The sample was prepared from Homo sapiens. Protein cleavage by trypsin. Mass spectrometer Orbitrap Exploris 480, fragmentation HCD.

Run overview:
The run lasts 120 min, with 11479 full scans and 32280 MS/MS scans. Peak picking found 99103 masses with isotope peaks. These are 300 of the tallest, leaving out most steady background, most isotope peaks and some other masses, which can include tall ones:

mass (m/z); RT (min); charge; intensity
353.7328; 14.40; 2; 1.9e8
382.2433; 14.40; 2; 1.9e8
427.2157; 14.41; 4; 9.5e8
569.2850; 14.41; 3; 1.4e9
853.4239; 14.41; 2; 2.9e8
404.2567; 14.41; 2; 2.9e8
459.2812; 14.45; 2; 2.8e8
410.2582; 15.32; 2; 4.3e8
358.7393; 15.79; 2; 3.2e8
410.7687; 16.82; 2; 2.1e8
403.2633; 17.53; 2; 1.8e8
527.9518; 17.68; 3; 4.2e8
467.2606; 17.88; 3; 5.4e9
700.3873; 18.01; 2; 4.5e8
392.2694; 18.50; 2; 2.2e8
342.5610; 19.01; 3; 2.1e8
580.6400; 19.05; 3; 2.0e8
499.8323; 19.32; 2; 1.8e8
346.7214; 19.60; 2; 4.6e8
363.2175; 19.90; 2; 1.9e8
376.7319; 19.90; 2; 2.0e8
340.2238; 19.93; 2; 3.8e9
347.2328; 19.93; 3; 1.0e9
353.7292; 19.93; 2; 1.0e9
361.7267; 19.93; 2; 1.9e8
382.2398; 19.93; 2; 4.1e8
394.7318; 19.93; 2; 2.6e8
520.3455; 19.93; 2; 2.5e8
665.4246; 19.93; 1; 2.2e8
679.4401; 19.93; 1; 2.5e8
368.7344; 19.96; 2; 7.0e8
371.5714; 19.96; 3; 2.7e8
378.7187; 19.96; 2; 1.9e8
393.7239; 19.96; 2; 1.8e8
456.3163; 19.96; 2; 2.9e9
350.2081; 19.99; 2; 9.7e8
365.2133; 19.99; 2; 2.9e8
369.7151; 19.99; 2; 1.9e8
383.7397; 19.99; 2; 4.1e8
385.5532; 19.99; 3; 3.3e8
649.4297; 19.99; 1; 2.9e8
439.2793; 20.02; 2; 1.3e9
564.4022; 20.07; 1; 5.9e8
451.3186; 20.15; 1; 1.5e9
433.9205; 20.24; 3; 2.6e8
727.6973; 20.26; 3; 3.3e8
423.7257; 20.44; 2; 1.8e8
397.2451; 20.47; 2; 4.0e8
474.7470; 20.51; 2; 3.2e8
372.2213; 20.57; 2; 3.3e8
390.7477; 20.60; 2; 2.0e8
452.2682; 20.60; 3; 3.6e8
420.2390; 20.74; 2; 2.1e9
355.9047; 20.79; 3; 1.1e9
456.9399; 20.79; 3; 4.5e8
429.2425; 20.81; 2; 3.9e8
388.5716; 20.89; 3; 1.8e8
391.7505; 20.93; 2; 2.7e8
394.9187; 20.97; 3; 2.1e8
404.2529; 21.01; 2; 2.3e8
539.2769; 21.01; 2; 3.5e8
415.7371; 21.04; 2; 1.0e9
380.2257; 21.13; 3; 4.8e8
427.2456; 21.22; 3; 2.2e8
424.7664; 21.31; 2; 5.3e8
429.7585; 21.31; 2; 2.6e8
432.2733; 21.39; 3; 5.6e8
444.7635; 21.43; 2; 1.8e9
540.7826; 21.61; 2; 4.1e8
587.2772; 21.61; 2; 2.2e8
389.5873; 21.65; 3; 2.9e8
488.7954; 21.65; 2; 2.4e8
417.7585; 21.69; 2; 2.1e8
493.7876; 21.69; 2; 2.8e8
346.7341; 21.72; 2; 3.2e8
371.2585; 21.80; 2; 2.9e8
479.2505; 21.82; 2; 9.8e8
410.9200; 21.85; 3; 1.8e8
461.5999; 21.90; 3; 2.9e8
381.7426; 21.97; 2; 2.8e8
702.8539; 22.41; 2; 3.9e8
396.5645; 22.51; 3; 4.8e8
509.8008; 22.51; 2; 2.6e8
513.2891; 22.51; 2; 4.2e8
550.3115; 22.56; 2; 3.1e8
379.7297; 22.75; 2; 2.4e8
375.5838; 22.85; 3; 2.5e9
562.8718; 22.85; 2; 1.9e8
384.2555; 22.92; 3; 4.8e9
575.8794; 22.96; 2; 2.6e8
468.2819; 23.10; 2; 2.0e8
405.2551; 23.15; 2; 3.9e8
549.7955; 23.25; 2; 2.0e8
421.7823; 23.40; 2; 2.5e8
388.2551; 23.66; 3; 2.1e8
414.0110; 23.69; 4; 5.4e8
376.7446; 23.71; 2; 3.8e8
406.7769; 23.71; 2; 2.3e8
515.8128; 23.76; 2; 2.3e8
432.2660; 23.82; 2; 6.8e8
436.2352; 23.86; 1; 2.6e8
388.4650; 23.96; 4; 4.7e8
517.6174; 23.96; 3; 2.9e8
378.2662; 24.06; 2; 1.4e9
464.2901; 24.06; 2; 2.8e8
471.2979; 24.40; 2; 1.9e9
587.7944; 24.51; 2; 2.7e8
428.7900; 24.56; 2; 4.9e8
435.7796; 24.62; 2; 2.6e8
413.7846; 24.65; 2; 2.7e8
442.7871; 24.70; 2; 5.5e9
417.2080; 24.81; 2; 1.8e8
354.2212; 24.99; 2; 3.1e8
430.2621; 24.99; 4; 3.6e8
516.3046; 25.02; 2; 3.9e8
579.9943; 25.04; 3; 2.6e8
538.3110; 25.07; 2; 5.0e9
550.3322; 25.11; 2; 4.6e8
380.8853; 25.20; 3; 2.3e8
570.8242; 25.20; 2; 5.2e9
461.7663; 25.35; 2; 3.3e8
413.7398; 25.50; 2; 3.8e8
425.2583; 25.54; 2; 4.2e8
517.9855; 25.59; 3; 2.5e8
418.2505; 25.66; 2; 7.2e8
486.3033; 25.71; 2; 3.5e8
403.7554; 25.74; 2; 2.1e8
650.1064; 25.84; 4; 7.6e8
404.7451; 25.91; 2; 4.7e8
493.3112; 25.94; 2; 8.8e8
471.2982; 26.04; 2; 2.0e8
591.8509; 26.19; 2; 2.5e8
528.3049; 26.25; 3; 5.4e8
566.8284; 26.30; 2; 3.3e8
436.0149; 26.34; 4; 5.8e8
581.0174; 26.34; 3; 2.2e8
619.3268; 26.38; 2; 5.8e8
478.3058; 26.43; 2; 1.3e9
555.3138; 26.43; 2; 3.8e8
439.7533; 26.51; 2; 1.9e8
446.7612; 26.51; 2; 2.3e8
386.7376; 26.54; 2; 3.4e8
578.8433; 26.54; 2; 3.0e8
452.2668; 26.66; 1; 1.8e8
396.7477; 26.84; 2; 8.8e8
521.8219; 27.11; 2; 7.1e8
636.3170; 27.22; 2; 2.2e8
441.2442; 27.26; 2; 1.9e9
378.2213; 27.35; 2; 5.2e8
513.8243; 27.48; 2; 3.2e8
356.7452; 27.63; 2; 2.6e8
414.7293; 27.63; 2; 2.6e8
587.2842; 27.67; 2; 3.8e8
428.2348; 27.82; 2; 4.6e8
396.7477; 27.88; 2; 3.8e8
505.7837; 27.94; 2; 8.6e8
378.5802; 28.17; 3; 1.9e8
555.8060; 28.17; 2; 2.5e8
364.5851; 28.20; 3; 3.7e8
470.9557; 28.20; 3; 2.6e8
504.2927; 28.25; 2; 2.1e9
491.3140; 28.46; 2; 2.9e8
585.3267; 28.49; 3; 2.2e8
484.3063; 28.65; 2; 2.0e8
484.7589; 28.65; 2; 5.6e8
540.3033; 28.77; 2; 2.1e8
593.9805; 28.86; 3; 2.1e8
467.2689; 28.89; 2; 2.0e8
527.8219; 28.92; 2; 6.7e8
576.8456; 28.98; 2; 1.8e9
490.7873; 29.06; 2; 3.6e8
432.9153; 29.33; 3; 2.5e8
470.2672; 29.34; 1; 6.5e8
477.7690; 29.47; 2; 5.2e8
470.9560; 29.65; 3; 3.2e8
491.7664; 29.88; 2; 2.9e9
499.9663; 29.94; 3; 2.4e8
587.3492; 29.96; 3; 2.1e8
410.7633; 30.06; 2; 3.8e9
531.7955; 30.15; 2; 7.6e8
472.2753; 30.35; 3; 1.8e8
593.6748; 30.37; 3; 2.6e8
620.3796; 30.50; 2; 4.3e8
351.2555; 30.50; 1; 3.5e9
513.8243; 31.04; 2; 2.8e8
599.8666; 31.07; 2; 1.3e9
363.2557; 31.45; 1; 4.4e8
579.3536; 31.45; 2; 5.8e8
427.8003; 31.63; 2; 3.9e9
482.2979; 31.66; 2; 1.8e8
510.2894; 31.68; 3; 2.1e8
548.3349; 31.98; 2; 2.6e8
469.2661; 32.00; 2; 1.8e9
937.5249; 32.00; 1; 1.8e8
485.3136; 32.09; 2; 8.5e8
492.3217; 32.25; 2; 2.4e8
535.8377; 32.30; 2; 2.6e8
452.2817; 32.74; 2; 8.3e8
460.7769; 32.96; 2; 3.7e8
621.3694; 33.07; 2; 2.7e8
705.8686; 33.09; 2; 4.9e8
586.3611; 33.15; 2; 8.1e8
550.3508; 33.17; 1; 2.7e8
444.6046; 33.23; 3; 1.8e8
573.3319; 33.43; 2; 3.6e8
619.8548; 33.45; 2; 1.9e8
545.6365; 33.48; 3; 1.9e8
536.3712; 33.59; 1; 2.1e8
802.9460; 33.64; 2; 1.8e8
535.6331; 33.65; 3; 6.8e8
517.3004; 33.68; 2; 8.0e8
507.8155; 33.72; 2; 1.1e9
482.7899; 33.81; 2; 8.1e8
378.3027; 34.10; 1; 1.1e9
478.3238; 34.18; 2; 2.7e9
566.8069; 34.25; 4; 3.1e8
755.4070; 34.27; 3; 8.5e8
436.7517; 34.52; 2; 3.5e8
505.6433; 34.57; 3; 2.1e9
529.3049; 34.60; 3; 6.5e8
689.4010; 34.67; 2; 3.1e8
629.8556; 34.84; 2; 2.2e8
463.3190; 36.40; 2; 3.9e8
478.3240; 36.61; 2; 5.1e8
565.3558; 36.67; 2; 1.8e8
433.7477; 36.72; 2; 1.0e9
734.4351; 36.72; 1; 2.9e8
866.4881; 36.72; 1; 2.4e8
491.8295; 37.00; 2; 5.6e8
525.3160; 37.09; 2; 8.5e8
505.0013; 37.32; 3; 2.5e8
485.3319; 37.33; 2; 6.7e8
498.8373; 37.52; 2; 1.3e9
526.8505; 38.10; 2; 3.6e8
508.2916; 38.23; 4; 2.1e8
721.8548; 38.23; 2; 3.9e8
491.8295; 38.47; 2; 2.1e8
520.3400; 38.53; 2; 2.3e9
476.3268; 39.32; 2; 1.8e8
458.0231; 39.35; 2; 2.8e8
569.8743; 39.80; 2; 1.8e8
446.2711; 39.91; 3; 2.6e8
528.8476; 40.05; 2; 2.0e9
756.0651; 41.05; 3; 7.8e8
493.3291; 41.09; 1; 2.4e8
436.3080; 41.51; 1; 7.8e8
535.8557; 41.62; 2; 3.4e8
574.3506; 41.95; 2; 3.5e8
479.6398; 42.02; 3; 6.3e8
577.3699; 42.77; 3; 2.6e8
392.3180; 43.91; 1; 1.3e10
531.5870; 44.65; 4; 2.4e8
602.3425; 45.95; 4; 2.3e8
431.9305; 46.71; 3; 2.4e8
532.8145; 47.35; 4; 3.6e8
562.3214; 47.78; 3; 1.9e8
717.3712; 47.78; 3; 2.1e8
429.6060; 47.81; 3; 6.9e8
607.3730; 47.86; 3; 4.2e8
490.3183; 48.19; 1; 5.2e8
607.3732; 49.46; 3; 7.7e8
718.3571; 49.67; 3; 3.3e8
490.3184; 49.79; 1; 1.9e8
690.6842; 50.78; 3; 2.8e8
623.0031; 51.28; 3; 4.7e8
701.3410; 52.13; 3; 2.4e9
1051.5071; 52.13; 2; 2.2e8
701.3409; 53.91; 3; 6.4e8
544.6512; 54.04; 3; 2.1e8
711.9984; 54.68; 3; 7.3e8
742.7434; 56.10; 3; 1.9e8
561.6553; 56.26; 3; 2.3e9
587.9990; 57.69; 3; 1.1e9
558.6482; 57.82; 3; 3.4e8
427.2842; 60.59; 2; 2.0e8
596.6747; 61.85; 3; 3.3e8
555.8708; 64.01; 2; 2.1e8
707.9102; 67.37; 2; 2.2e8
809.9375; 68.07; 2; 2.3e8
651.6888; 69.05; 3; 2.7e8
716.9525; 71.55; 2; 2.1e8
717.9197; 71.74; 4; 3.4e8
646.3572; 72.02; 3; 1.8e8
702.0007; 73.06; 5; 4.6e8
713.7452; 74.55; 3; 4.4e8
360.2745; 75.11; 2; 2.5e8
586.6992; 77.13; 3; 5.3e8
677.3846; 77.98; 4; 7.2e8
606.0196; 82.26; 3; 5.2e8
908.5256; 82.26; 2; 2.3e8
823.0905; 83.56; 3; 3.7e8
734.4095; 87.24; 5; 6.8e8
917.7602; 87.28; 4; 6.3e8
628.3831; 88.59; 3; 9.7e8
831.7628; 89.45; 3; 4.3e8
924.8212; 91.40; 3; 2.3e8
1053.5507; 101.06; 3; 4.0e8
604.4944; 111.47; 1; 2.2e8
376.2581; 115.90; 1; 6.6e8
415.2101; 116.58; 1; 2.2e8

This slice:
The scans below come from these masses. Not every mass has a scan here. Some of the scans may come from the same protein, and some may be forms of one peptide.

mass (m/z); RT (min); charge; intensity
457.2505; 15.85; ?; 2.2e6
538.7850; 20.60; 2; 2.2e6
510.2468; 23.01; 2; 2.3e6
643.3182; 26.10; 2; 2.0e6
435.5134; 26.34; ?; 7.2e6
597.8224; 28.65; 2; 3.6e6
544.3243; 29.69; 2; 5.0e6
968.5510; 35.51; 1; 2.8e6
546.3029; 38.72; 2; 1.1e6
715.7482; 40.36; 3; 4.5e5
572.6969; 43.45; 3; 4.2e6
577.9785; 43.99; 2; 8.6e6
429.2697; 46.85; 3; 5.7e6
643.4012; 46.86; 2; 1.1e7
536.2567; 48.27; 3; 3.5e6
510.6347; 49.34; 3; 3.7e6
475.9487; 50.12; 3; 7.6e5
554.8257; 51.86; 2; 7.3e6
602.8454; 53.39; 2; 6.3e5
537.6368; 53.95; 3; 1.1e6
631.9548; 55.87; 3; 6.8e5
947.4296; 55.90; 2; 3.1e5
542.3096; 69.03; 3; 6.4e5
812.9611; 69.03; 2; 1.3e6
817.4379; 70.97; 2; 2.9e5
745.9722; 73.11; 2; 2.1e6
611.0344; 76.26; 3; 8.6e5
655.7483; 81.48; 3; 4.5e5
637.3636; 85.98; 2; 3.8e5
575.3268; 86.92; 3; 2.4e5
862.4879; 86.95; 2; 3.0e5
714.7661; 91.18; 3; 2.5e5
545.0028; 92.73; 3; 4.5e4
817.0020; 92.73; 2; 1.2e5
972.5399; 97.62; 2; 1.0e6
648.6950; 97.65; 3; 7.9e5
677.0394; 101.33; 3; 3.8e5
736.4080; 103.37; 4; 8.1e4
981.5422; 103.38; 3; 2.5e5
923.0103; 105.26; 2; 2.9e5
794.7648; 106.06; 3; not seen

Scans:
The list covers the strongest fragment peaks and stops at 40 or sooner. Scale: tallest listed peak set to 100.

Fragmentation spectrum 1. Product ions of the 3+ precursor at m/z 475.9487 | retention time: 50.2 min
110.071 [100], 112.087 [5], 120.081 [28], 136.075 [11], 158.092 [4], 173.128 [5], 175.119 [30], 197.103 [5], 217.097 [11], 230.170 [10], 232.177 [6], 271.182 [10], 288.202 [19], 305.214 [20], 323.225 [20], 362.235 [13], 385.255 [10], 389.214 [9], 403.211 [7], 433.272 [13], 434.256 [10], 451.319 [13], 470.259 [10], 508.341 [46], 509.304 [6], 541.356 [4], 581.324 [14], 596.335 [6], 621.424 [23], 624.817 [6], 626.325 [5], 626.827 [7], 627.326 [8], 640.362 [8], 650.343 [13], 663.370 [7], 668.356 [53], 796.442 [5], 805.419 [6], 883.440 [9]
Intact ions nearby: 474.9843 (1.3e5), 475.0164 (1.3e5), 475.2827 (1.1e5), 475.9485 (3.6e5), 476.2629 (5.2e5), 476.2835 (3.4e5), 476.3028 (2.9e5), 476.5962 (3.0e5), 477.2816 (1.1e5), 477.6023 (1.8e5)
Interpreted peaks: immonium H (110.07); immonium F (120.08); intact tag (305.21); b4²⁺ (403.21); b1 (434.26); y1 (451.32); y2 (508.34); b2 (581.32); y3 (621.42); a3 (640.36); b3-H2O (650.34); b3 (668.36); b4 (805.42)
ID: (tmtpro)-EFSHLGK(tmtpro) (firm, 98%)
From: Vitamin D-binding protein (GC, P02774)

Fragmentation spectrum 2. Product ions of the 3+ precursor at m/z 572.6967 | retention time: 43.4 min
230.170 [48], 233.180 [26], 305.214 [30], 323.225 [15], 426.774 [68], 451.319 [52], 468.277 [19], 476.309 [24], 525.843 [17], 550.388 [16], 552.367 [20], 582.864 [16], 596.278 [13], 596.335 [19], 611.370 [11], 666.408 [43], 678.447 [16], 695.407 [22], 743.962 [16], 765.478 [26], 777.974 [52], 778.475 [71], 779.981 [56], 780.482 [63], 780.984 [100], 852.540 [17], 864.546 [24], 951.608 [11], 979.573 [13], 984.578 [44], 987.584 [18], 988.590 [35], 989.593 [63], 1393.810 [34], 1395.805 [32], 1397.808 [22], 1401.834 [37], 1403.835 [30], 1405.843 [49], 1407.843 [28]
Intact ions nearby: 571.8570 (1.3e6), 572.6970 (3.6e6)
Interpreted peaks: intact tag (305.21); b2²⁺ (426.77); y1 (451.32); b3²⁺ (476.31); b4²⁺ (525.84); y2 (552.37); b5²⁺ (582.86); y3 (666.41); y4 (765.48); b2 (852.54); y5 (864.55); b3 (951.61); y6 (979.57)
ID: (tmtpro)-K(tmtpro)DVVNTK(tmtpro) (firm, 99%)
From: Tetranectin (CLEC3B, P05452)

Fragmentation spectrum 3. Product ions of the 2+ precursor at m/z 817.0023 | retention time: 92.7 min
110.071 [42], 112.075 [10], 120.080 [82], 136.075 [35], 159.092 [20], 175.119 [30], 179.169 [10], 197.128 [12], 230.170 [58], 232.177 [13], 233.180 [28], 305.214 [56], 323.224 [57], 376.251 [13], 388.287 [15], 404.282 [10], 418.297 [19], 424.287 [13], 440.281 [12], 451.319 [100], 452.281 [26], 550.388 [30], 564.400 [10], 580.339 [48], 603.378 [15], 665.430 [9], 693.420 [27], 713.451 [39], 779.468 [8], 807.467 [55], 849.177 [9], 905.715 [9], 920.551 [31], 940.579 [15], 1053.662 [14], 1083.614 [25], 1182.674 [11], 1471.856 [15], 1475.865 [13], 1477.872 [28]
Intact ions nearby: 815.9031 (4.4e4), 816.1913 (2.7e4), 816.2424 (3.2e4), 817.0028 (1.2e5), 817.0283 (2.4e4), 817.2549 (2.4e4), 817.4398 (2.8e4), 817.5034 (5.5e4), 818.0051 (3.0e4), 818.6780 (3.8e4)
Interpreted peaks: immonium F (120.08); immonium Y (136.08); intact tag (305.21); a1 (424.29); y1 (451.32); b1 (452.28); y2 (550.39); b2 (580.34); a3 (665.43); b3 (693.42); y3 (713.45); a4 (779.47); b4 (807.47); b5 (920.55); y5 (940.58); y6 (1053.66); b6 (1083.61); b7 (1182.67)
ID: (tmtpro)-FQINIYVK(tmtpro) (firm, 99%)
From: Lysosome membrane protein 2 (SCARB2, Q14108)

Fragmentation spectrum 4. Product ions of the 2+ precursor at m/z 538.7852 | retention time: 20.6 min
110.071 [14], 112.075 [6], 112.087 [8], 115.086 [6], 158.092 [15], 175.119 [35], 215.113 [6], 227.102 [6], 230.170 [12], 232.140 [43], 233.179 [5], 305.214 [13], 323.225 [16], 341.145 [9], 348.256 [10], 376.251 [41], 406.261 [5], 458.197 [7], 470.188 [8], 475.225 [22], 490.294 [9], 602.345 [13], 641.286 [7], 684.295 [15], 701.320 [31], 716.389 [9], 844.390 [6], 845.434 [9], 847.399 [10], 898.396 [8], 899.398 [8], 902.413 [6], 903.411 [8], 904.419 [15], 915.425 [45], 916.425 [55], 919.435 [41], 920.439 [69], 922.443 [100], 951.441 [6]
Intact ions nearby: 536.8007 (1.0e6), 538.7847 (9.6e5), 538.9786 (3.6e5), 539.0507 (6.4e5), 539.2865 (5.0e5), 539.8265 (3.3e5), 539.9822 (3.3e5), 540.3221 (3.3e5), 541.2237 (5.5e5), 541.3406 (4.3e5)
Interpreted peaks: immonium R-NH3 (112.09); y1-NH3 (158.09); y1 (175.12); y2-NH3 (215.11); y2 (232.14); intact tag (305.21); internal PEN (341.15); a1 (348.26); b1 (376.25); y4-NH3 (458.20); internal PENE (470.19); y4 (475.23); b3 (602.35); y6-NH3 (684.30); y6 (701.32); b4 (716.39); b5 (845.43)
ID: (tmtpro)-APENEGR (firm, 98%)
From: Transmembrane protein 43 (TMEM43, Q9BTV4)

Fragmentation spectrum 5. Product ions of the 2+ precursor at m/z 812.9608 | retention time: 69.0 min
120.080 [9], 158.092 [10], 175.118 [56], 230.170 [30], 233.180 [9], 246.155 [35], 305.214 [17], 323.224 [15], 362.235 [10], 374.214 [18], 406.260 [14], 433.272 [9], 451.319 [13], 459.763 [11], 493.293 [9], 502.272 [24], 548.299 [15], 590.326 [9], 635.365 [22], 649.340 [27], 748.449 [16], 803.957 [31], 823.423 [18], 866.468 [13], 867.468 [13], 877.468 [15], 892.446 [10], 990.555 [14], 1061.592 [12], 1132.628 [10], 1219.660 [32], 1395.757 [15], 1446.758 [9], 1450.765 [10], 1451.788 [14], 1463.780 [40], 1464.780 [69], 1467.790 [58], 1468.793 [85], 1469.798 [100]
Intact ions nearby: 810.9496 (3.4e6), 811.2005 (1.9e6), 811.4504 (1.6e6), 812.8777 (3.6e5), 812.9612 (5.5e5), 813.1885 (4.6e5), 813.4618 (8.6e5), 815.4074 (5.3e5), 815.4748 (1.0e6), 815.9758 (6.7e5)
Interpreted peaks: y1-NH3 (158.09); y1 (175.12); intact tag (305.21); b1 (406.26); b2 (493.29); y6 (590.33); b4 (635.37); b5 (748.45); parent-H2O²⁺ (803.96); y9 (877.47); y10 (990.56); y11 (1061.59); y12 (1132.63); y13 (1219.66)
ID: (tmtpro)-TSAALSTVGSAISR (firm, 99%)
From: Tumor protein D54 (TPD52L2, O43399)

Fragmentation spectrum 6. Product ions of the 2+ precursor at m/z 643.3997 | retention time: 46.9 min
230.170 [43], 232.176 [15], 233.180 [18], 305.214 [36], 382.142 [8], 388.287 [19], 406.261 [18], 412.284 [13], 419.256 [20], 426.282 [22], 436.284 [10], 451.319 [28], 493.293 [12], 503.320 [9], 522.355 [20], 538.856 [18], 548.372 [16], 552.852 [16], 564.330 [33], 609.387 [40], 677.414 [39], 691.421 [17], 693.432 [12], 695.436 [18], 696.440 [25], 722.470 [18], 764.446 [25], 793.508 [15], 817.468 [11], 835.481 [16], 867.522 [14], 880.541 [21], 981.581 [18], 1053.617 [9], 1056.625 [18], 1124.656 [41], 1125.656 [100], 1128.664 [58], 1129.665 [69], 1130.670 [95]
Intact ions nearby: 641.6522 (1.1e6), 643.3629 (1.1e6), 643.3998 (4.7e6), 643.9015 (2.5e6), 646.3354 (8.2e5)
Interpreted peaks: intact tag (305.21); b1 (406.26); y1 (451.32); b2 (493.29); y2 (522.36); b3 (564.33); y3 (609.39); b4 (677.41); y4 (722.47); b5 (764.45); y5 (793.51); b6-H2O (817.47); b6 (835.48); y6 (880.54)
ID: (tmtpro)-TSALSAK(tmtpro) (firm, 99%)
From: Vitamin D-binding protein (GC, P02774) (or a close relative)

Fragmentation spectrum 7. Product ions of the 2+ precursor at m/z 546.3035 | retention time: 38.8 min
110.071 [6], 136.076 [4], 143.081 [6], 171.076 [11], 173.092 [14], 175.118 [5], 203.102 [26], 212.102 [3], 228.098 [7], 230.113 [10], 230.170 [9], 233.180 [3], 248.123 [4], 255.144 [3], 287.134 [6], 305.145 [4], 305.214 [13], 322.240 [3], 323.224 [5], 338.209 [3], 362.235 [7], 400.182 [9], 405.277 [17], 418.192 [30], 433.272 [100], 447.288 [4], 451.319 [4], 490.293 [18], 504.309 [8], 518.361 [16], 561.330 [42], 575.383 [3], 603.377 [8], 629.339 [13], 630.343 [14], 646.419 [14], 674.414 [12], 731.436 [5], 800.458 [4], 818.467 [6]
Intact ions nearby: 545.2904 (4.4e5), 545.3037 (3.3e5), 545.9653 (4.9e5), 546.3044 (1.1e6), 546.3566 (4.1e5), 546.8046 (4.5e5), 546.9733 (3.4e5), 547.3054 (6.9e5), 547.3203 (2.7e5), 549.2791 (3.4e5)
Interpreted peaks: y2 (203.10); intact tag (305.21); b1 (362.24); b2 (490.29); a3 (575.38); b3 (603.38); b4 (731.44); b5-H2O (800.46); b5 (818.47)
ID: (tmtpro)-GQLQSAPS (firm, 98%)
From: Biogenesis of lysosome-related organelles complex 1 subunit 1 (BLOC1S1, P78537)

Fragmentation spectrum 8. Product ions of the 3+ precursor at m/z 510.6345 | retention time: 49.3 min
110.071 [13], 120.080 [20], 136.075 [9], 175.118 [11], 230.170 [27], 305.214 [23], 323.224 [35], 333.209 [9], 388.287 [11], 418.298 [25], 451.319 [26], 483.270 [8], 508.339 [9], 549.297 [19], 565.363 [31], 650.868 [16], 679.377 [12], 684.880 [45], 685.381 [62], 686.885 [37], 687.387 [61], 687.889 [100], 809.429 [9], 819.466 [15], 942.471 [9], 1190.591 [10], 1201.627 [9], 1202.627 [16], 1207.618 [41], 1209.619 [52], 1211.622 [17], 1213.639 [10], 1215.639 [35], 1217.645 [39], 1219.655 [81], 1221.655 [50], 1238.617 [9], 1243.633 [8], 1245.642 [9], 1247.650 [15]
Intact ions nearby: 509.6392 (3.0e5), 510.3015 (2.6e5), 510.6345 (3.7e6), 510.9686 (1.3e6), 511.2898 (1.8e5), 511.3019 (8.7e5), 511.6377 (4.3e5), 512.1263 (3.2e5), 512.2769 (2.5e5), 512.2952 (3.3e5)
Interpreted peaks: immonium F (120.08); intact tag (305.21); b1 (418.30); y1 (451.32); b5²⁺ (483.27); y2 (508.34); b2 (565.36); y5 (809.43); b4-NH3 (819.47)
ID: (tmtpro)-IFRDEGGK(tmtpro) (good, 90%)
From: ADP/ATP translocase 3 (SLC25A6, P12236)

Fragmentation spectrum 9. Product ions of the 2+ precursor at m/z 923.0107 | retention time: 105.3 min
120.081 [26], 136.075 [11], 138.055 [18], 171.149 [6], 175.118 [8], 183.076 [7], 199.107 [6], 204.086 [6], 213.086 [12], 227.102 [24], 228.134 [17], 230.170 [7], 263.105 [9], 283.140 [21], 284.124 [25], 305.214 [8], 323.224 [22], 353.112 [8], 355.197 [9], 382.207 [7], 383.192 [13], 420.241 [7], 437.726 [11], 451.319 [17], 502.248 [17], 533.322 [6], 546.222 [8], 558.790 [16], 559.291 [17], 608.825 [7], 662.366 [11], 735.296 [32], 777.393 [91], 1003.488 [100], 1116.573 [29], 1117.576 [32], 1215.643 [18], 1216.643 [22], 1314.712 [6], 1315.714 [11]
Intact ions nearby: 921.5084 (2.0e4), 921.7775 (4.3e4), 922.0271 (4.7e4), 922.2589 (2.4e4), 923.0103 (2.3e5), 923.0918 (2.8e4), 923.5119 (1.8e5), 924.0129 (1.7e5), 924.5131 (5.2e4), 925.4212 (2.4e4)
Interpreted peaks: intact tag (305.21); b1 (420.24); b2 (533.32); b3 (662.37); b4 (777.39); b6 (1003.49); b7 (1116.57); b7+i (1117.58); b8 (1215.64); b8+i (1216.64); b9 (1314.71)
ID: (tmtpro)-DIEDPEIVVQATVL (good, 95%)
From: Pyridoxal kinase (PDXK, O00764)

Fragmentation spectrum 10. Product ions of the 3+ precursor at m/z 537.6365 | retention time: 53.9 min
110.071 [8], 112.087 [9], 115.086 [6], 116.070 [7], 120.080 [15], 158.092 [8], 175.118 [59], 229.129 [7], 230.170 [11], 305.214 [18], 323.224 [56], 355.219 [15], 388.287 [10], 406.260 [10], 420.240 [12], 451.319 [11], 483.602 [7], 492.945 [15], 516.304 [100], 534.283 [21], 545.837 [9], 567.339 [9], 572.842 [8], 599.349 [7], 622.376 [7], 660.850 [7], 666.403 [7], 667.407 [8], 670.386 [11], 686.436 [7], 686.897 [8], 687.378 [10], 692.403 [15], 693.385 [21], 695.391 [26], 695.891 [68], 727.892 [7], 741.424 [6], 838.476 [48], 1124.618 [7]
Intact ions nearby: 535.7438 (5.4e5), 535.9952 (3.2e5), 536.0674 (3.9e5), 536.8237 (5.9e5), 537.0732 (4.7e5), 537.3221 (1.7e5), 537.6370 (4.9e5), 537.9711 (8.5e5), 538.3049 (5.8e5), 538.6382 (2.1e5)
Interpreted peaks: immonium R-NH3 (112.09); immonium F (120.08); y1-NH3 (158.09); y1 (175.12); intact tag (305.21); b3²⁺ (355.22); b1 (406.26); y4 (516.30); y5-CH4SO (599.35); y6-CH4SO (670.39); b3-NH3 (692.40); y7-CH4SO (741.42); y8-CH4SO (838.48)
ID: (tmtpro)-TFRPAAM(ox)LVER (good, 90%)
From: Laminin subunit beta-2 (LAMB2, P55268) (or a close relative)

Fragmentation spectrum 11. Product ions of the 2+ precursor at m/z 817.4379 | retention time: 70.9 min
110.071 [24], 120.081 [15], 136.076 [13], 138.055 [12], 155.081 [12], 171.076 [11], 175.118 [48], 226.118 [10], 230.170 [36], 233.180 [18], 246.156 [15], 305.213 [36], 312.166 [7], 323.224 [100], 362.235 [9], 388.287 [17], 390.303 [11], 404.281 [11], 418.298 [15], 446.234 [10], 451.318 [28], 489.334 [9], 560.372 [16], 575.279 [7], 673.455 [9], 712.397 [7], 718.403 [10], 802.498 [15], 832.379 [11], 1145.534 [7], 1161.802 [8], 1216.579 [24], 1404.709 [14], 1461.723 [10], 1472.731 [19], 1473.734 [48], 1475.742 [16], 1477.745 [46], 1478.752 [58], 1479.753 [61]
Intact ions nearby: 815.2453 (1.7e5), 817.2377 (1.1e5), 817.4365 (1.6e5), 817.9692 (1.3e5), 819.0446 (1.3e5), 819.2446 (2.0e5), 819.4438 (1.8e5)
Interpreted peaks: y1 (175.12); y2 (246.16); intact tag (305.21); a1 (390.30); b1 (418.30); y4 (446.23); b2 (489.33); b3 (560.37); y5 (575.28); b4 (673.46); b5 (802.50); y7 (832.38); y10 (1145.53); y11 (1216.58)
ID: (tmtpro)-LAALEQEEAEAR (firm, 99%)
From: Periplakin (PPL, O60437)

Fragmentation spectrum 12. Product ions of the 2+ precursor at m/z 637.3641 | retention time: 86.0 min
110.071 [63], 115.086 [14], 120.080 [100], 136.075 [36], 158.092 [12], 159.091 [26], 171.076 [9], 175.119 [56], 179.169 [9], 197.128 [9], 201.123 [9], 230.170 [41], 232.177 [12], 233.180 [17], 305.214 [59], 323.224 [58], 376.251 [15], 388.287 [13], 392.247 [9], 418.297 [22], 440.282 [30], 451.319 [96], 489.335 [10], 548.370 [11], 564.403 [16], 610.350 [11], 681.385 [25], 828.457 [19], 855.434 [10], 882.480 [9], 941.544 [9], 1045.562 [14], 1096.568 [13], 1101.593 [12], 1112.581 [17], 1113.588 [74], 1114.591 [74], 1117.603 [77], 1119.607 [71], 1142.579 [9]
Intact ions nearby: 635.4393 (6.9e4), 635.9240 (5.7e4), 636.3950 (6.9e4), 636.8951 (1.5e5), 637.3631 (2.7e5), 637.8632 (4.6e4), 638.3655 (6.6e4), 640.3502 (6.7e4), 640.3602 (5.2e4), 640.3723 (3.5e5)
Interpreted peaks: immonium F (120.08); y1-NH3 (158.09); y1 (175.12); intact tag (305.21); b1 (392.25); b3 (610.35); b4 (681.39); b5 (828.46); y8 (882.48); b6 (941.54)
ID: (tmtpro)-SFAAFLASR (firm, 99%)
From: Major facilitator superfamily domain-containing protein 10 (MFSD10, Q14728)

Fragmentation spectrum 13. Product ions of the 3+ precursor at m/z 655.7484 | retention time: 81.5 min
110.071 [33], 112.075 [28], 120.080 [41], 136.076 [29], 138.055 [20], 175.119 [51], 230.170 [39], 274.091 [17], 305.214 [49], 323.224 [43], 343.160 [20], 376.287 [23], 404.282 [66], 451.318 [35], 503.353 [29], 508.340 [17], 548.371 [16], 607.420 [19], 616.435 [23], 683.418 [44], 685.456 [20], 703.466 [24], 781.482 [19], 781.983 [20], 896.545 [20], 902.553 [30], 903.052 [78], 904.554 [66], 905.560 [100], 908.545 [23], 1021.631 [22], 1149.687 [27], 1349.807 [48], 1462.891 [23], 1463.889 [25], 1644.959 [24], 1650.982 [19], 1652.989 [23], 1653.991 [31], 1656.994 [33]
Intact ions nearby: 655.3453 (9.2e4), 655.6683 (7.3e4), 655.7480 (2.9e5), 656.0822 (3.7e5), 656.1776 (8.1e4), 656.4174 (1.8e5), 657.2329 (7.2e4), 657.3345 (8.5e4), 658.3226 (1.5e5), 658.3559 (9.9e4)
Interpreted peaks: y1 (175.12); intact tag (305.21); a1 (376.29); b1 (404.28); b2 (503.35); y2 (607.42); b3 (616.44); b4-H2O (685.46); b4 (703.47); y11²⁺ (781.48); y11²⁺+i (781.98); y5 (908.55); y6 (1021.63); y7 (1149.69); y9 (1349.81); y10 (1462.89); y10+i (1463.89)
ID: (tmtpro)-VVISLQLTAEK(tmtpro)R (firm, 99%)
From: Peroxiredoxin-6 (PRDX6, P30041)

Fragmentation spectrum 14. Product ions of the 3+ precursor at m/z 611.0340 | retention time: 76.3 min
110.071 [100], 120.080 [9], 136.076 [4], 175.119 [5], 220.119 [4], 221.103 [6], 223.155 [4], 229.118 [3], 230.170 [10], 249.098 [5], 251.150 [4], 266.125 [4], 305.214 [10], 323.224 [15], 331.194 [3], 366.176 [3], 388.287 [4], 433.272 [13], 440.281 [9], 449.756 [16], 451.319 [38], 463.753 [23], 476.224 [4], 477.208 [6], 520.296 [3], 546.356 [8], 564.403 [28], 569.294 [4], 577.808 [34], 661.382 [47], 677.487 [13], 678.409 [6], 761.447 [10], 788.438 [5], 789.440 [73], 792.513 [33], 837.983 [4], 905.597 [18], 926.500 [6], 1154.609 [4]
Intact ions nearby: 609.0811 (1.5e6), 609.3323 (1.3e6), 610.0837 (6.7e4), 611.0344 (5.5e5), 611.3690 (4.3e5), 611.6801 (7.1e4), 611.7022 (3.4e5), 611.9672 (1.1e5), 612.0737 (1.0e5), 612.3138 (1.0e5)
Interpreted peaks: immonium H (110.07); internal HL-CO (223.16); internal LD (229.12); internal HL (251.15); internal QH (266.13); intact tag (305.21); internal HLD (366.18); b1 (433.27); y1 (451.32); b5²⁺ (463.75); b6²⁺ (520.30); b2 (546.36); y2 (564.40); b7-NH3²⁺ (569.29); b7²⁺ (577.81); b3 (661.38); y3 (677.49); a4 (761.45); b4 (789.44); y4 (792.51); y5 (905.60); b5 (926.50); b7 (1154.61)
ID: (tmtpro)-QLDQHLDLLK(tmtpro) (firm, 99%)
From: Laminin subunit beta-2 (LAMB2, P55268)

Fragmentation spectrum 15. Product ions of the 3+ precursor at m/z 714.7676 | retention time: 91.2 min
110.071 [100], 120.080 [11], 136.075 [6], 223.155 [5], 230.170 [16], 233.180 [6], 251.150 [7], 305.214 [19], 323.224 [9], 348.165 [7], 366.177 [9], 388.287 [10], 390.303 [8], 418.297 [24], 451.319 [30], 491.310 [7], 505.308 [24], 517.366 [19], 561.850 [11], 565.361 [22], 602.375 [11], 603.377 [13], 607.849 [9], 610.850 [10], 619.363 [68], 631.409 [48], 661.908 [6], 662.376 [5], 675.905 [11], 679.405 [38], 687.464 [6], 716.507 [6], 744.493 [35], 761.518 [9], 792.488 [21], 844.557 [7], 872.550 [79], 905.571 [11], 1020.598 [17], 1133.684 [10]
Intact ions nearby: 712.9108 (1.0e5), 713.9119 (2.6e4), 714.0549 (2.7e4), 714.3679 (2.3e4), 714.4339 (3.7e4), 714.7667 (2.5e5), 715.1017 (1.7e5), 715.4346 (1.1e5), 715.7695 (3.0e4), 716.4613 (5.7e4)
Interpreted peaks: immonium H (110.07); internal HL-CO (223.16); internal HL (251.15); intact tag (305.21); internal HLD (366.18); a1 (390.30); b1 (418.30); y1 (451.32); b6²⁺ (505.31); b2 (517.37); b7²⁺ (561.85); y2 (565.36); b8-NH3²⁺ (610.85); b8²⁺ (619.36); b3 (631.41); y3-NH3 (662.38); b9²⁺ (675.91); y3 (679.41); b4 (744.49); y4 (792.49); a5 (844.56); b5 (872.55); y5 (905.57); y6 (1020.60); y7 (1133.68)
ID: (tmtpro)-LVNLQHLDLLNNK(tmtpro) (firm, 99%)
From: Leucine-rich repeat-containing protein 59 (LRRC59, Q96AG4)

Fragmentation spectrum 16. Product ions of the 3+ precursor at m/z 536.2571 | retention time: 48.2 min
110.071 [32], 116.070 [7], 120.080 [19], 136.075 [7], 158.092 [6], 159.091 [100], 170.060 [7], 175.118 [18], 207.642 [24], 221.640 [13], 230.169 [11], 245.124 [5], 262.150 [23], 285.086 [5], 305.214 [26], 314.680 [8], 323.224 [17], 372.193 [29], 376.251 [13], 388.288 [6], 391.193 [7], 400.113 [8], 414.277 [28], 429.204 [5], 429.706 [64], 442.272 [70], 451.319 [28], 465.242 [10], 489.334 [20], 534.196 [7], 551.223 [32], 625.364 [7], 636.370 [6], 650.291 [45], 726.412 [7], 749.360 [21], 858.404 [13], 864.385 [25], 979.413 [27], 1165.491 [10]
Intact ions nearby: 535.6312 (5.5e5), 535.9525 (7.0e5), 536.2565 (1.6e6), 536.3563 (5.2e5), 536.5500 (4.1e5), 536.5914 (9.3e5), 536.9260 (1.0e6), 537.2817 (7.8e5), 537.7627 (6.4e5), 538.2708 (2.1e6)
Interpreted peaks: immonium H (110.07); y1-NH3 (158.09); immonium W (159.09); y1 (175.12); b1²⁺ (221.64); y2-NH3 (245.12); y2 (262.15); intact tag (305.21); b2²⁺ (314.68); b3²⁺ (372.19); y3 (391.19); a1 (414.28); b4²⁺ (429.71); b1 (442.27); y4-NH3 (534.20); y4 (551.22); y5 (650.29); y6 (749.36); b4 (858.40); y7 (864.39); y8 (979.41); y9 (1165.49)
ID: (tmtpro)-HWDDVVC(cam)ESR (firm, 99%)
From: Laminin subunit beta-2 (LAMB2, P55268)

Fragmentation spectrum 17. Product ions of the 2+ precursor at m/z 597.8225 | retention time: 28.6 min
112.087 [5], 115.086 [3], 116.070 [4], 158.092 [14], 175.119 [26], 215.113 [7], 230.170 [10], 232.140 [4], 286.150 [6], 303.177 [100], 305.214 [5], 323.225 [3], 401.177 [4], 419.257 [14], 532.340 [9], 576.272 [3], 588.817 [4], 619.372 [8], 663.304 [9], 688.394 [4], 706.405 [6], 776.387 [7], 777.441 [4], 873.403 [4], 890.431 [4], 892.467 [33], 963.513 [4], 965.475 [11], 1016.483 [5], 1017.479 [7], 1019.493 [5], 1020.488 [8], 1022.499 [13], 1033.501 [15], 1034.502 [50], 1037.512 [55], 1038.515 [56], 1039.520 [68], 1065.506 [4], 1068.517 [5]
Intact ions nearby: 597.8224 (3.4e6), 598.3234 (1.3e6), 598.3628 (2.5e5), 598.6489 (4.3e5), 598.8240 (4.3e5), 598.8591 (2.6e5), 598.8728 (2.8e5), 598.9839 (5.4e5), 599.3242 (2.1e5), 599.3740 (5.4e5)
Interpreted peaks: immonium R-NH3 (112.09); y1-NH3 (158.09); y1 (175.12); y2-NH3 (215.11); y2 (232.14); y3-NH3 (286.15); y3 (303.18); intact tag (305.21); y4-NH3 (401.18); b1 (419.26); b2 (532.34); y6 (576.27); parent-H2O²⁺ (588.82); b3 (619.37); y7 (663.30); b4-H2O (688.39); b4 (706.41); y8 (776.39); b5 (777.44); b6 (892.47); b7 (963.51)
ID: (tmtpro)-NLSSADAGR (firm, 99%)
From: Plakophilin-1 (PKP1, Q13835)

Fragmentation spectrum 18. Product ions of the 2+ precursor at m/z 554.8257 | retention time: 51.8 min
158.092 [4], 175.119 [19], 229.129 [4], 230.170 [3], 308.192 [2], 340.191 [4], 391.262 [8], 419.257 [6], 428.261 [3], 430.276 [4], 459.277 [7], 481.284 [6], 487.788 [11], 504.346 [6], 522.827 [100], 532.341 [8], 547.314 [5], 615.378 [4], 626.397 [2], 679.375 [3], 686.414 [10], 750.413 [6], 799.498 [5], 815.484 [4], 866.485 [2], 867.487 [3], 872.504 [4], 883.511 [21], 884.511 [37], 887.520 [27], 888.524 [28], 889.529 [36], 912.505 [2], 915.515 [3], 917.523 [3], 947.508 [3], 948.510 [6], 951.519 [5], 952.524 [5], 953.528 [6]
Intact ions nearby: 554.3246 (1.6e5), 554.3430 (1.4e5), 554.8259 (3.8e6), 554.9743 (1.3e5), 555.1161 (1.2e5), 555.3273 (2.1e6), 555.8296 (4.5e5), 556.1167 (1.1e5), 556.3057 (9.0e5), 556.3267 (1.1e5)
Interpreted peaks: y1-NH3 (158.09); y1 (175.12); y2-NH3 (229.13); a1 (391.26); b1 (419.26); y4 (430.28); a2 (504.35); parent-CH4SO²⁺ (522.83); b2 (532.34); b3-CH4SO (615.38); y6-CH4SO (626.40); b3 (679.38); b4-CH4SO (686.41); b4 (750.41); b5-CH4SO (799.50)
ID: (tmtpro)-NLM(ox)ALAR (firm, 99%)
From: Synaptic vesicle membrane protein VAT-1 homolog (VAT1, Q99536)

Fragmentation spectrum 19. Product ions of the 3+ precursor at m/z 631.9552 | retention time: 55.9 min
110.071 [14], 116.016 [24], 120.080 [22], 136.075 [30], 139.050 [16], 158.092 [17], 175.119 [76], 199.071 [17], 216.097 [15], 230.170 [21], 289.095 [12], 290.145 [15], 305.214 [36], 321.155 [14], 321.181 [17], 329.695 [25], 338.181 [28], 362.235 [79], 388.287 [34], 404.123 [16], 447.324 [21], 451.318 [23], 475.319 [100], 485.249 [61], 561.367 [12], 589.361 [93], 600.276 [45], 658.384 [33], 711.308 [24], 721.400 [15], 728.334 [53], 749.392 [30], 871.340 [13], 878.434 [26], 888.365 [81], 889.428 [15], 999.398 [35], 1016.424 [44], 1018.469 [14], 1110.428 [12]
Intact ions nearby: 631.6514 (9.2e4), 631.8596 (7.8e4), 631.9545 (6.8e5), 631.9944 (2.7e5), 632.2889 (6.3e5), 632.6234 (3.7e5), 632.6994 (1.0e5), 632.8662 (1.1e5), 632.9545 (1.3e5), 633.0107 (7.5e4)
Interpreted peaks: immonium F (120.08); immonium Y (136.08); y1-NH3 (158.09); y1 (175.12); internal QC(cam) (289.10); intact tag (305.21); y2-NH3 (321.16); y2 (338.18); b1 (362.24); internal NC(cam)E (404.12); a2 (447.32); b2 (475.32); y3 (485.25); a3 (561.37); b3 (589.36); y4 (600.28); y5-NH3 (711.31); a4 (721.40); y5 (728.33); b4 (749.39); y6-NH3 (871.34); b5 (878.43); y6 (888.37); y7-NH3 (999.40); y7 (1016.42)
ID: (tmtpro)-GLNC(cam)EQC(cam)QDFYR (firm, 99%)
From: Laminin subunit beta-2 (LAMB2, P55268)

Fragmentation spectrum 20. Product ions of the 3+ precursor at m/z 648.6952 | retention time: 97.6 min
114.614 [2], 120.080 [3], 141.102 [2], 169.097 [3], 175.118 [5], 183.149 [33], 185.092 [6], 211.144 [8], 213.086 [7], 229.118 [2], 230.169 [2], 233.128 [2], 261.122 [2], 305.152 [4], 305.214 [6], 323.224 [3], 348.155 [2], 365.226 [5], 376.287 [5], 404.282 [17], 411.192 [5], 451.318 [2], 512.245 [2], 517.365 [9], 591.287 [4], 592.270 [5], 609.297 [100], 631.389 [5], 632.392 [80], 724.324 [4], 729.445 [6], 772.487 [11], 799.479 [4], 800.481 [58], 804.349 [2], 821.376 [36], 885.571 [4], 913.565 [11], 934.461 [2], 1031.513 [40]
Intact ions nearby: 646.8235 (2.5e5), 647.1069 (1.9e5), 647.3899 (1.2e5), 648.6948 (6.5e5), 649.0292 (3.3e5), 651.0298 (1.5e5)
Interpreted peaks: internal PA-CO (141.10); internal PA (169.10); y1 (175.12); internal IP-CO (183.15); internal DP-CO (185.09); internal IP (211.14); internal DP (213.09); internal LD (229.12); internal PY-CO (233.13); internal PY (261.12); y5²⁺ (305.15); intact tag (305.21); internal PYS (348.16); a1 (376.29); b1 (404.28); y7²⁺ (411.19); y4 (512.25); b2 (517.37); y5-H2O (591.29); y5-NH3 (592.27); y5 (609.30); b3 (632.39); y6 (724.32); b4 (729.45); a5 (772.49); b5 (800.48); y7-NH3 (804.35); y7 (821.38); a6 (885.57); b6 (913.57); y8 (934.46); y9 (1031.51)
ID: (tmtpro)-VLDPAIPIPDPYSSR (firm, 99%)
From: Laminin subunit beta-2 (LAMB2, P55268)

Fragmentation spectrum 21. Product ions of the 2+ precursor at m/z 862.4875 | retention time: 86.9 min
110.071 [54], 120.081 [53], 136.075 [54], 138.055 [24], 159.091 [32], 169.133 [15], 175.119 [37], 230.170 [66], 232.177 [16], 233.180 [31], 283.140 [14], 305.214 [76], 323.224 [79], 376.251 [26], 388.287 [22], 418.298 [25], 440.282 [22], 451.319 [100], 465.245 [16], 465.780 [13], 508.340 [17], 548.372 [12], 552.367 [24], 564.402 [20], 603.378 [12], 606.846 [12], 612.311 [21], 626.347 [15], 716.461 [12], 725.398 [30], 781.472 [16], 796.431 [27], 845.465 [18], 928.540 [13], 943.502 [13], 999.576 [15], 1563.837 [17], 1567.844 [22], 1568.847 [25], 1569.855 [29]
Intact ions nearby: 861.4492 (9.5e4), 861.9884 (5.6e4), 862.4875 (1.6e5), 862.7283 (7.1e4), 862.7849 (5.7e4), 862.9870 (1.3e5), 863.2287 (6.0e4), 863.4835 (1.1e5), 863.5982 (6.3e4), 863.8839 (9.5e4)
Interpreted peaks: immonium F (120.08); intact tag (305.21); y1 (451.32); b1 (465.25); y2 (552.37); b2 (612.31); b3 (725.40); y4 (781.47); b4 (796.43); y5 (928.54); b5 (943.50); y6 (999.58)
ID: (tmtpro)-C(cam)FLAFTQTK(tmtpro) (firm, 99%)
From: Tetranectin (CLEC3B, P05452)

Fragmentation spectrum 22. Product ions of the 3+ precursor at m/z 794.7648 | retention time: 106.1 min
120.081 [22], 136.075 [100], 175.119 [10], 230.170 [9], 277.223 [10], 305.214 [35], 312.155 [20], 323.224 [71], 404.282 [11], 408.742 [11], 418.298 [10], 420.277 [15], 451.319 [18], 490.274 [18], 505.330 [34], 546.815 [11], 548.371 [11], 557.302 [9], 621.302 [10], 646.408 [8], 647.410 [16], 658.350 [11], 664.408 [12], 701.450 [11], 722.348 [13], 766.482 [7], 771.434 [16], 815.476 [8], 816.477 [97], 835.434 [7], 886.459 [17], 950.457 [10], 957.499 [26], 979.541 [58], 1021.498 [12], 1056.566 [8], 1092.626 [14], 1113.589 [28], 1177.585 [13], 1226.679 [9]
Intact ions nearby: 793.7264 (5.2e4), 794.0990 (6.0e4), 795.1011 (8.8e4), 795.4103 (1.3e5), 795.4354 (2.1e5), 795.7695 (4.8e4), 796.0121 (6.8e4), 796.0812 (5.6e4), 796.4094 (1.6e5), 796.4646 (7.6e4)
Interpreted peaks: immonium Y (136.08); y1 (175.12); intact tag (305.21); internal PVD (312.16); b1 (404.28); b2 (505.33); y5-CH4SO (557.30); y5 (621.30); y6-CH4SO (658.35); b4 (701.45); y6 (722.35); y7-CH4SO (771.43); b5 (816.48); y7 (835.43); y8-CH4SO (886.46); y8 (950.46); y9-CH4SO (957.50); b6 (979.54); y9 (1021.50); y10-CH4SO (1056.57); b7 (1092.63); y11-CH4SO (1113.59); y11 (1177.59); y12-CH4SO (1226.68)
ID: (tmtpro)-VTPVDYLLGVADLTGELM(ox)R (firm, 99%)
From: Translin-associated protein X (TSNAX, Q99598)

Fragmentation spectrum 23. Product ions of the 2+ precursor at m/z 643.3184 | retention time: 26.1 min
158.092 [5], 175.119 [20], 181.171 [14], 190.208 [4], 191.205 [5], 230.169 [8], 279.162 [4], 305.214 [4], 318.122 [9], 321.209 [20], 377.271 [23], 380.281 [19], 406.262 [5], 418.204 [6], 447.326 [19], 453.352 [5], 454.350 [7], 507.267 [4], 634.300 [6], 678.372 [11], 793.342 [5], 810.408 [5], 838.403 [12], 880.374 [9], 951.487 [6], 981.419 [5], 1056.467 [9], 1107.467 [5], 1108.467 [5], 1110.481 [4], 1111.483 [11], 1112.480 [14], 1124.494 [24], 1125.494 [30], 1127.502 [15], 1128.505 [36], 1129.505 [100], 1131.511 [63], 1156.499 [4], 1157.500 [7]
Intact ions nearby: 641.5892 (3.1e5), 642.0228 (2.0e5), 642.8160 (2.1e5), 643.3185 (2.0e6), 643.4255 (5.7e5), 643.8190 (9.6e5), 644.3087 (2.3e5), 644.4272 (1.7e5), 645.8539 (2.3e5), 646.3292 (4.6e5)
Interpreted peaks: y1-NH3 (158.09); y1 (175.12); intact tag (305.21); y2-NH3 (318.12); b1 (406.26); b4 (678.37); y6 (793.34); a5 (810.41); b5 (838.40); y7 (880.37); b6 (951.49)
ID: (tmtpro)-TSGQC(cam)LC(cam)R (good, 90%)
From: Laminin subunit beta-2 (LAMB2, P55268)

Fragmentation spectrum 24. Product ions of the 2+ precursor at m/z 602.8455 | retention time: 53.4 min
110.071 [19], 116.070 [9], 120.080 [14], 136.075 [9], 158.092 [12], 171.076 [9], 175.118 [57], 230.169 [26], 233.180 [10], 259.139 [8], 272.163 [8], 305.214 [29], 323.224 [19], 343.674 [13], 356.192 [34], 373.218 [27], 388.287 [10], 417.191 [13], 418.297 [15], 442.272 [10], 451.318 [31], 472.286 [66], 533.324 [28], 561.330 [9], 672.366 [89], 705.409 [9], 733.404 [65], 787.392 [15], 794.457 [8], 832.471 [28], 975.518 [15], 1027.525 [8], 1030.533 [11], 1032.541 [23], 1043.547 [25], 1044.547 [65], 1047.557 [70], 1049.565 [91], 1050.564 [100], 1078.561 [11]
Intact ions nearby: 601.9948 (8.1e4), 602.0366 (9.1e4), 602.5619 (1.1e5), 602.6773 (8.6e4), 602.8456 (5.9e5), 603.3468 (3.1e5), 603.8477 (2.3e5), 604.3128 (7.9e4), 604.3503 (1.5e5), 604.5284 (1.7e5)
Interpreted peaks: y1-NH3 (158.09); y1 (175.12); y2-NH3 (259.14); intact tag (305.21); y3-NH3 (356.19); y3 (373.22); b1 (418.30); y4 (472.29); b2 (533.32); y6 (672.37); a4 (705.41); b4 (733.40); y7 (787.39); b5 (832.47)
ID: (tmtpro)-LDAEVPTR (good, 95%)
From: Plakophilin-1 (PKP1, Q13835)

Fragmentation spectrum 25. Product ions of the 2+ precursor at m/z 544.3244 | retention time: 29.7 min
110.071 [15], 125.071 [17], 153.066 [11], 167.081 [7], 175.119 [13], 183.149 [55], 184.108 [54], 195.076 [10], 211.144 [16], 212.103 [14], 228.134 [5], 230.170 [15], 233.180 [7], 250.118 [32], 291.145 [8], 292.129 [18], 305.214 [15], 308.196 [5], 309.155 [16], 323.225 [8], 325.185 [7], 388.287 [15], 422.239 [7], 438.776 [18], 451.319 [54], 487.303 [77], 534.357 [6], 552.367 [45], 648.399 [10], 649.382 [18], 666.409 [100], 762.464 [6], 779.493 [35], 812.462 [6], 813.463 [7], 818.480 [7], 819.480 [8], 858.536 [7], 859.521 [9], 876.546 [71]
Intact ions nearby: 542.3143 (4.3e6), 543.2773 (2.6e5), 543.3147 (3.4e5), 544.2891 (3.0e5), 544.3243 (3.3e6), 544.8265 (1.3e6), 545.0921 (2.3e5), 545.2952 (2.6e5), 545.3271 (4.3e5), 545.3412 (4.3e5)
Interpreted peaks: internal PI-CO (183.15); a2 (184.11); b2-NH3 (195.08); internal PI (211.14); b2 (212.10); internal IN (228.13); b3-H2O (291.15); b3-NH3 (292.13); intact tag (305.21); internal PPI (308.20); b3 (309.16); internal PIN (325.19); b4 (422.24); y5²⁺ (438.78); y1 (451.32); y6²⁺ (487.30); y2-H2O (534.36); y2 (552.37); y3-H2O (648.40); y3-NH3 (649.38); y3 (666.41); y4-NH3 (762.46); y4 (779.49); y5-H2O (858.54); y5-NH3 (859.52); y5 (876.55)
ID: NPPINTK(tmtpro) (firm, 99%)
From: Actin-related protein 2/3 complex subunit 5 (ARPC5, O15511)

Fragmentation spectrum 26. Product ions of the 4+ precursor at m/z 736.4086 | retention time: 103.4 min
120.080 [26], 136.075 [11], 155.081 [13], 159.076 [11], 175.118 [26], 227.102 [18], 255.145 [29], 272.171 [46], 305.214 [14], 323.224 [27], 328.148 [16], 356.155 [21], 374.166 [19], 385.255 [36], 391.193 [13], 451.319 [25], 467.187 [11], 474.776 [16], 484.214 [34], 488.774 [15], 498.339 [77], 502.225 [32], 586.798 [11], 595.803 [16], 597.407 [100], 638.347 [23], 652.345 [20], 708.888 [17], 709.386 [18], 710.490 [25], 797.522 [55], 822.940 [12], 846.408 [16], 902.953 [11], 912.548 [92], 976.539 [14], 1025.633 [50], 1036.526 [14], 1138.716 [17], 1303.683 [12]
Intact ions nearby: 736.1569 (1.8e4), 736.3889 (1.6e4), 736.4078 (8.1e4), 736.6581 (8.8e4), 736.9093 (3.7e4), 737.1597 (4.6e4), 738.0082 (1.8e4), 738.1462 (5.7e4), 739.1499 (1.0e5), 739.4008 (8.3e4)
Interpreted peaks: immonium Y (136.08); internal GP (155.08); internal SA (159.08); y1 (175.12); internal PE (227.10); y2-NH3 (255.15); y2 (272.17); intact tag (305.21); internal PET (328.15); y3 (385.26); y4 (498.34); internal PYSGP (502.23); y5 (597.41); y6 (710.49); y7 (797.52); y8 (912.55); y9 (1025.63); y10 (1138.72)
ID: (tmtpro)-TGGSAQPETPYSGPGLLIDSLVLLPR (good, 90%)
From: Laminin subunit beta-2 (LAMB2, P55268)

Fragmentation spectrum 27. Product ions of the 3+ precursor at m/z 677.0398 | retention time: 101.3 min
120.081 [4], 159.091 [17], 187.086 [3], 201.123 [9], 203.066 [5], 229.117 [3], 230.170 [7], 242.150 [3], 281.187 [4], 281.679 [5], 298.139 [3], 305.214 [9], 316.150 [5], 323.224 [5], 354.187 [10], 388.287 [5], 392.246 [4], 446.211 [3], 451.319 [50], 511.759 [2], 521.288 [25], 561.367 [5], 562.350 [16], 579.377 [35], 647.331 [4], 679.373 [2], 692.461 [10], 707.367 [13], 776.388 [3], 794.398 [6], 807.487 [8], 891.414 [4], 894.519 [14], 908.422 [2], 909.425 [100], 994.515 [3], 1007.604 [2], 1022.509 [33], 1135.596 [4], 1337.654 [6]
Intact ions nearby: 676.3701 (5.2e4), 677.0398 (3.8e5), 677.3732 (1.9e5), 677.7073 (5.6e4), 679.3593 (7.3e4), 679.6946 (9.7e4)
Interpreted peaks: immonium W (159.09); internal LS (201.12); internal SD (203.07); internal DL (229.12); internal LQ (242.15); y2-NH3²⁺ (281.68); internal SDL-H2O (298.14); intact tag (305.21); internal SDL (316.15); b1 (392.25); y1 (451.32); b2 (521.29); y2-H2O (561.37); y2-NH3 (562.35); y2 (579.38); a3 (679.37); y3 (692.46); b3 (707.37); b4-H2O (776.39); b4 (794.40); y4 (807.49); b5-H2O (891.41); y5 (894.52); b5 (909.43); a6 (994.52); y6 (1007.60); b6 (1022.51); b7 (1135.60); b9 (1337.65)
ID: (tmtpro)-SEWSDLLSDLQK(tmtpro) (firm, 99%)
From: ATP-dependent 6-phosphofructokinase, muscle type (PFKM, P08237)

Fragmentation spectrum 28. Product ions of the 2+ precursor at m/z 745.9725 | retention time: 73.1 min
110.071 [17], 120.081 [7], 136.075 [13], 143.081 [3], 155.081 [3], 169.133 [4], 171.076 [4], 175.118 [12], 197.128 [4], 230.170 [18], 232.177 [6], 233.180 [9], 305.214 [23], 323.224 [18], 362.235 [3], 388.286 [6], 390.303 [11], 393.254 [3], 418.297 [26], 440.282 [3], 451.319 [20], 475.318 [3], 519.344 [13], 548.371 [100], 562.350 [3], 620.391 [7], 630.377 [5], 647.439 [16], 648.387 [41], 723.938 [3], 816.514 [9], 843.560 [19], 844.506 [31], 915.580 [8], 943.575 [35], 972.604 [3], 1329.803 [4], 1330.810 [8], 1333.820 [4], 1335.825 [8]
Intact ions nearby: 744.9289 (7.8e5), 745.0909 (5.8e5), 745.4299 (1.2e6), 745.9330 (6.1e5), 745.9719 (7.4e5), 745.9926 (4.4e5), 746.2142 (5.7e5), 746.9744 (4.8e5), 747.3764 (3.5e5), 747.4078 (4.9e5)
Interpreted peaks: internal PV-CO (169.13); internal PV (197.13); intact tag (305.21); a1 (390.30); b1 (418.30); y1 (451.32); b2 (519.34); y2 (548.37); a3 (620.39); b3-H2O (630.38); y3 (647.44); b3 (648.39); a5 (816.51); y5 (843.56); b5 (844.51); a6 (915.58); b6 (943.58); y6 (972.60)
ID: (tmtpro)-LTEPVVPK(tmtpro) (firm, 99%)
From: Lysosomal acid phosphatase (ACP2, P11117)

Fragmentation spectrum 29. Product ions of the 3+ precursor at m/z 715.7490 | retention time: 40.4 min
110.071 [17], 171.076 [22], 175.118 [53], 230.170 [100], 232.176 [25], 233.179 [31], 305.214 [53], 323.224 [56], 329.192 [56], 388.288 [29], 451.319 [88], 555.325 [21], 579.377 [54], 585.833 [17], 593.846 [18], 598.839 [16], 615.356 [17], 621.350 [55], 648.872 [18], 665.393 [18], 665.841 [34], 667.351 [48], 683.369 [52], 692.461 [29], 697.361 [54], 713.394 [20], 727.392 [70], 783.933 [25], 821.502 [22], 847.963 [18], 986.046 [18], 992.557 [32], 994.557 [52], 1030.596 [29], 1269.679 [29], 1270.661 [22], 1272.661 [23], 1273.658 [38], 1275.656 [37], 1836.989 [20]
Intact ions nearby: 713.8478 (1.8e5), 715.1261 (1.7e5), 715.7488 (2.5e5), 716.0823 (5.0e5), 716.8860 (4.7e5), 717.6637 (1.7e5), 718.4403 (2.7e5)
Interpreted peaks: intact tag (305.21); y1 (451.32); b4²⁺ (555.33); y2 (579.38); b5²⁺ (598.84); y3 (692.46); b7²⁺ (727.39); b8²⁺ (783.93); y4 (821.50); b9²⁺ (847.96)
ID: (tmtpro)-K(tmtpro)NEESQEIQK(tmtpro) (firm, 99%)
From: Rho-associated protein kinase 2 (ROCK2, O75116)

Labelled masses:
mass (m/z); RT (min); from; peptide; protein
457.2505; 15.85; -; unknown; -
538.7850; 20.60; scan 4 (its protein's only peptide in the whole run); (tmtpro)-APENEGR; TMEM43 (rests on one peptide)
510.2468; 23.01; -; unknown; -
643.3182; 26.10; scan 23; (tmtpro)-TSGQC(cam)LC(cam)R; LAMB2
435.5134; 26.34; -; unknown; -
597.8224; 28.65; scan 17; (tmtpro)-NLSSADAGR; PKP1
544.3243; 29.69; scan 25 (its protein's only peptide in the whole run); NPPINTK(tmtpro); ARPC5 (rests on one peptide)
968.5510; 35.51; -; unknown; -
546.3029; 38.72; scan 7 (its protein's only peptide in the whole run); (tmtpro)-GQLQSAPS; BLOC1S1 (rests on one peptide)
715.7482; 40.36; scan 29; (tmtpro)-K(tmtpro)NEESQEIQK(tmtpro); ROCK2
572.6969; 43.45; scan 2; (tmtpro)-K(tmtpro)DVVNTK(tmtpro); CLEC3B
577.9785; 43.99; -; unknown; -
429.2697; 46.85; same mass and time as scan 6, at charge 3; (tmtpro)-TSALSAK(tmtpro); GC (or a close relative)
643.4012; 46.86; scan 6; (tmtpro)-TSALSAK(tmtpro); GC (or a close relative)
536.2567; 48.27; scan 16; (tmtpro)-HWDDVVC(cam)ESR; LAMB2
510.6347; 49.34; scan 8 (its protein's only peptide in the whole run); (tmtpro)-IFRDEGGK(tmtpro); SLC25A6 (rests on one peptide)
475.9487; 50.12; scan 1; (tmtpro)-EFSHLGK(tmtpro); GC
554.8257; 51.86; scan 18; (tmtpro)-NLM(ox)ALAR; VAT1
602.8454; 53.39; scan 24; (tmtpro)-LDAEVPTR; PKP1
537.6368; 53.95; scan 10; (tmtpro)-TFRPAAM(ox)LVER; LAMB2 (or a close relative)
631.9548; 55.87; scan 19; (tmtpro)-GLNC(cam)EQC(cam)QDFYR; LAMB2
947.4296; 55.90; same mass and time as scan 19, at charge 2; (tmtpro)-GLNC(cam)EQC(cam)QDFYR; LAMB2
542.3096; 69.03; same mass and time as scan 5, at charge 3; (tmtpro)-TSAALSTVGSAISR; TPD52L2
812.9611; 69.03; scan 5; (tmtpro)-TSAALSTVGSAISR; TPD52L2
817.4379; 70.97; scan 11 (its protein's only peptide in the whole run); (tmtpro)-LAALEQEEAEAR; PPL (rests on one peptide)
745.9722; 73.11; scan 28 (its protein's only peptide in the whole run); (tmtpro)-LTEPVVPK(tmtpro); ACP2 (rests on one peptide)
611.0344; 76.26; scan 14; (tmtpro)-QLDQHLDLLK(tmtpro); LAMB2
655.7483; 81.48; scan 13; (tmtpro)-VVISLQLTAEK(tmtpro)R; PRDX6
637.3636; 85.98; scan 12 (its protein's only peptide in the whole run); (tmtpro)-SFAAFLASR; MFSD10 (rests on one peptide)
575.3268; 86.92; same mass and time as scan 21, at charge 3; (tmtpro)-C(cam)FLAFTQTK(tmtpro); CLEC3B
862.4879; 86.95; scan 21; (tmtpro)-C(cam)FLAFTQTK(tmtpro); CLEC3B
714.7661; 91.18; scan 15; (tmtpro)-LVNLQHLDLLNNK(tmtpro); LRRC59
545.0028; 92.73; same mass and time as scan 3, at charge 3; (tmtpro)-FQINIYVK(tmtpro); SCARB2
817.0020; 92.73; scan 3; (tmtpro)-FQINIYVK(tmtpro); SCARB2
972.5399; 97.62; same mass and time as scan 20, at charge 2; (tmtpro)-VLDPAIPIPDPYSSR; LAMB2
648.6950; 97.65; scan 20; (tmtpro)-VLDPAIPIPDPYSSR; LAMB2
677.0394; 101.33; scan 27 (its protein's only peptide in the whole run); (tmtpro)-SEWSDLLSDLQK(tmtpro); PFKM (rests on one peptide)
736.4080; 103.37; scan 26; (tmtpro)-TGGSAQPETPYSGPGLLIDSLVLLPR; LAMB2
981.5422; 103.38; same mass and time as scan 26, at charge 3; (tmtpro)-TGGSAQPETPYSGPGLLIDSLVLLPR; LAMB2
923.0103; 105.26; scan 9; (tmtpro)-DIEDPEIVVQATVL; PDXK
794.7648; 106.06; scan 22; (tmtpro)-VTPVDYLLGVADLTGELM(ox)R; TSNAX

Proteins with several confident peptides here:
- Scans 1 and 6: 2 peptides of Vitamin D-binding protein (GC, P02774). These scans cover residues 31-37 and 88-94 of its 474 residues. 1 of the peptides could also come from a close relative.
- Scans 2 and 21: 2 peptides of Tetranectin (CLEC3B, P05452). These scans cover residues 36-42 and 81-89 of its 202 residues.
- Scans 10, 14, 16, 19, 20, 23 and 26: 7 peptides of Laminin subunit beta-2 (LAMB2, P55268). These scans cover residues 154-164, 196-205, 221-235, 318-329, 698-723, 846-853 and 1313-1322 of its 1798 residues. 1 of the peptides could also come from a close relative.
- Scans 17 and 24: 2 peptides of Plakophilin-1 (PKP1, Q13835). These scans cover residues 433-441 and 486-493 of its 747 residues.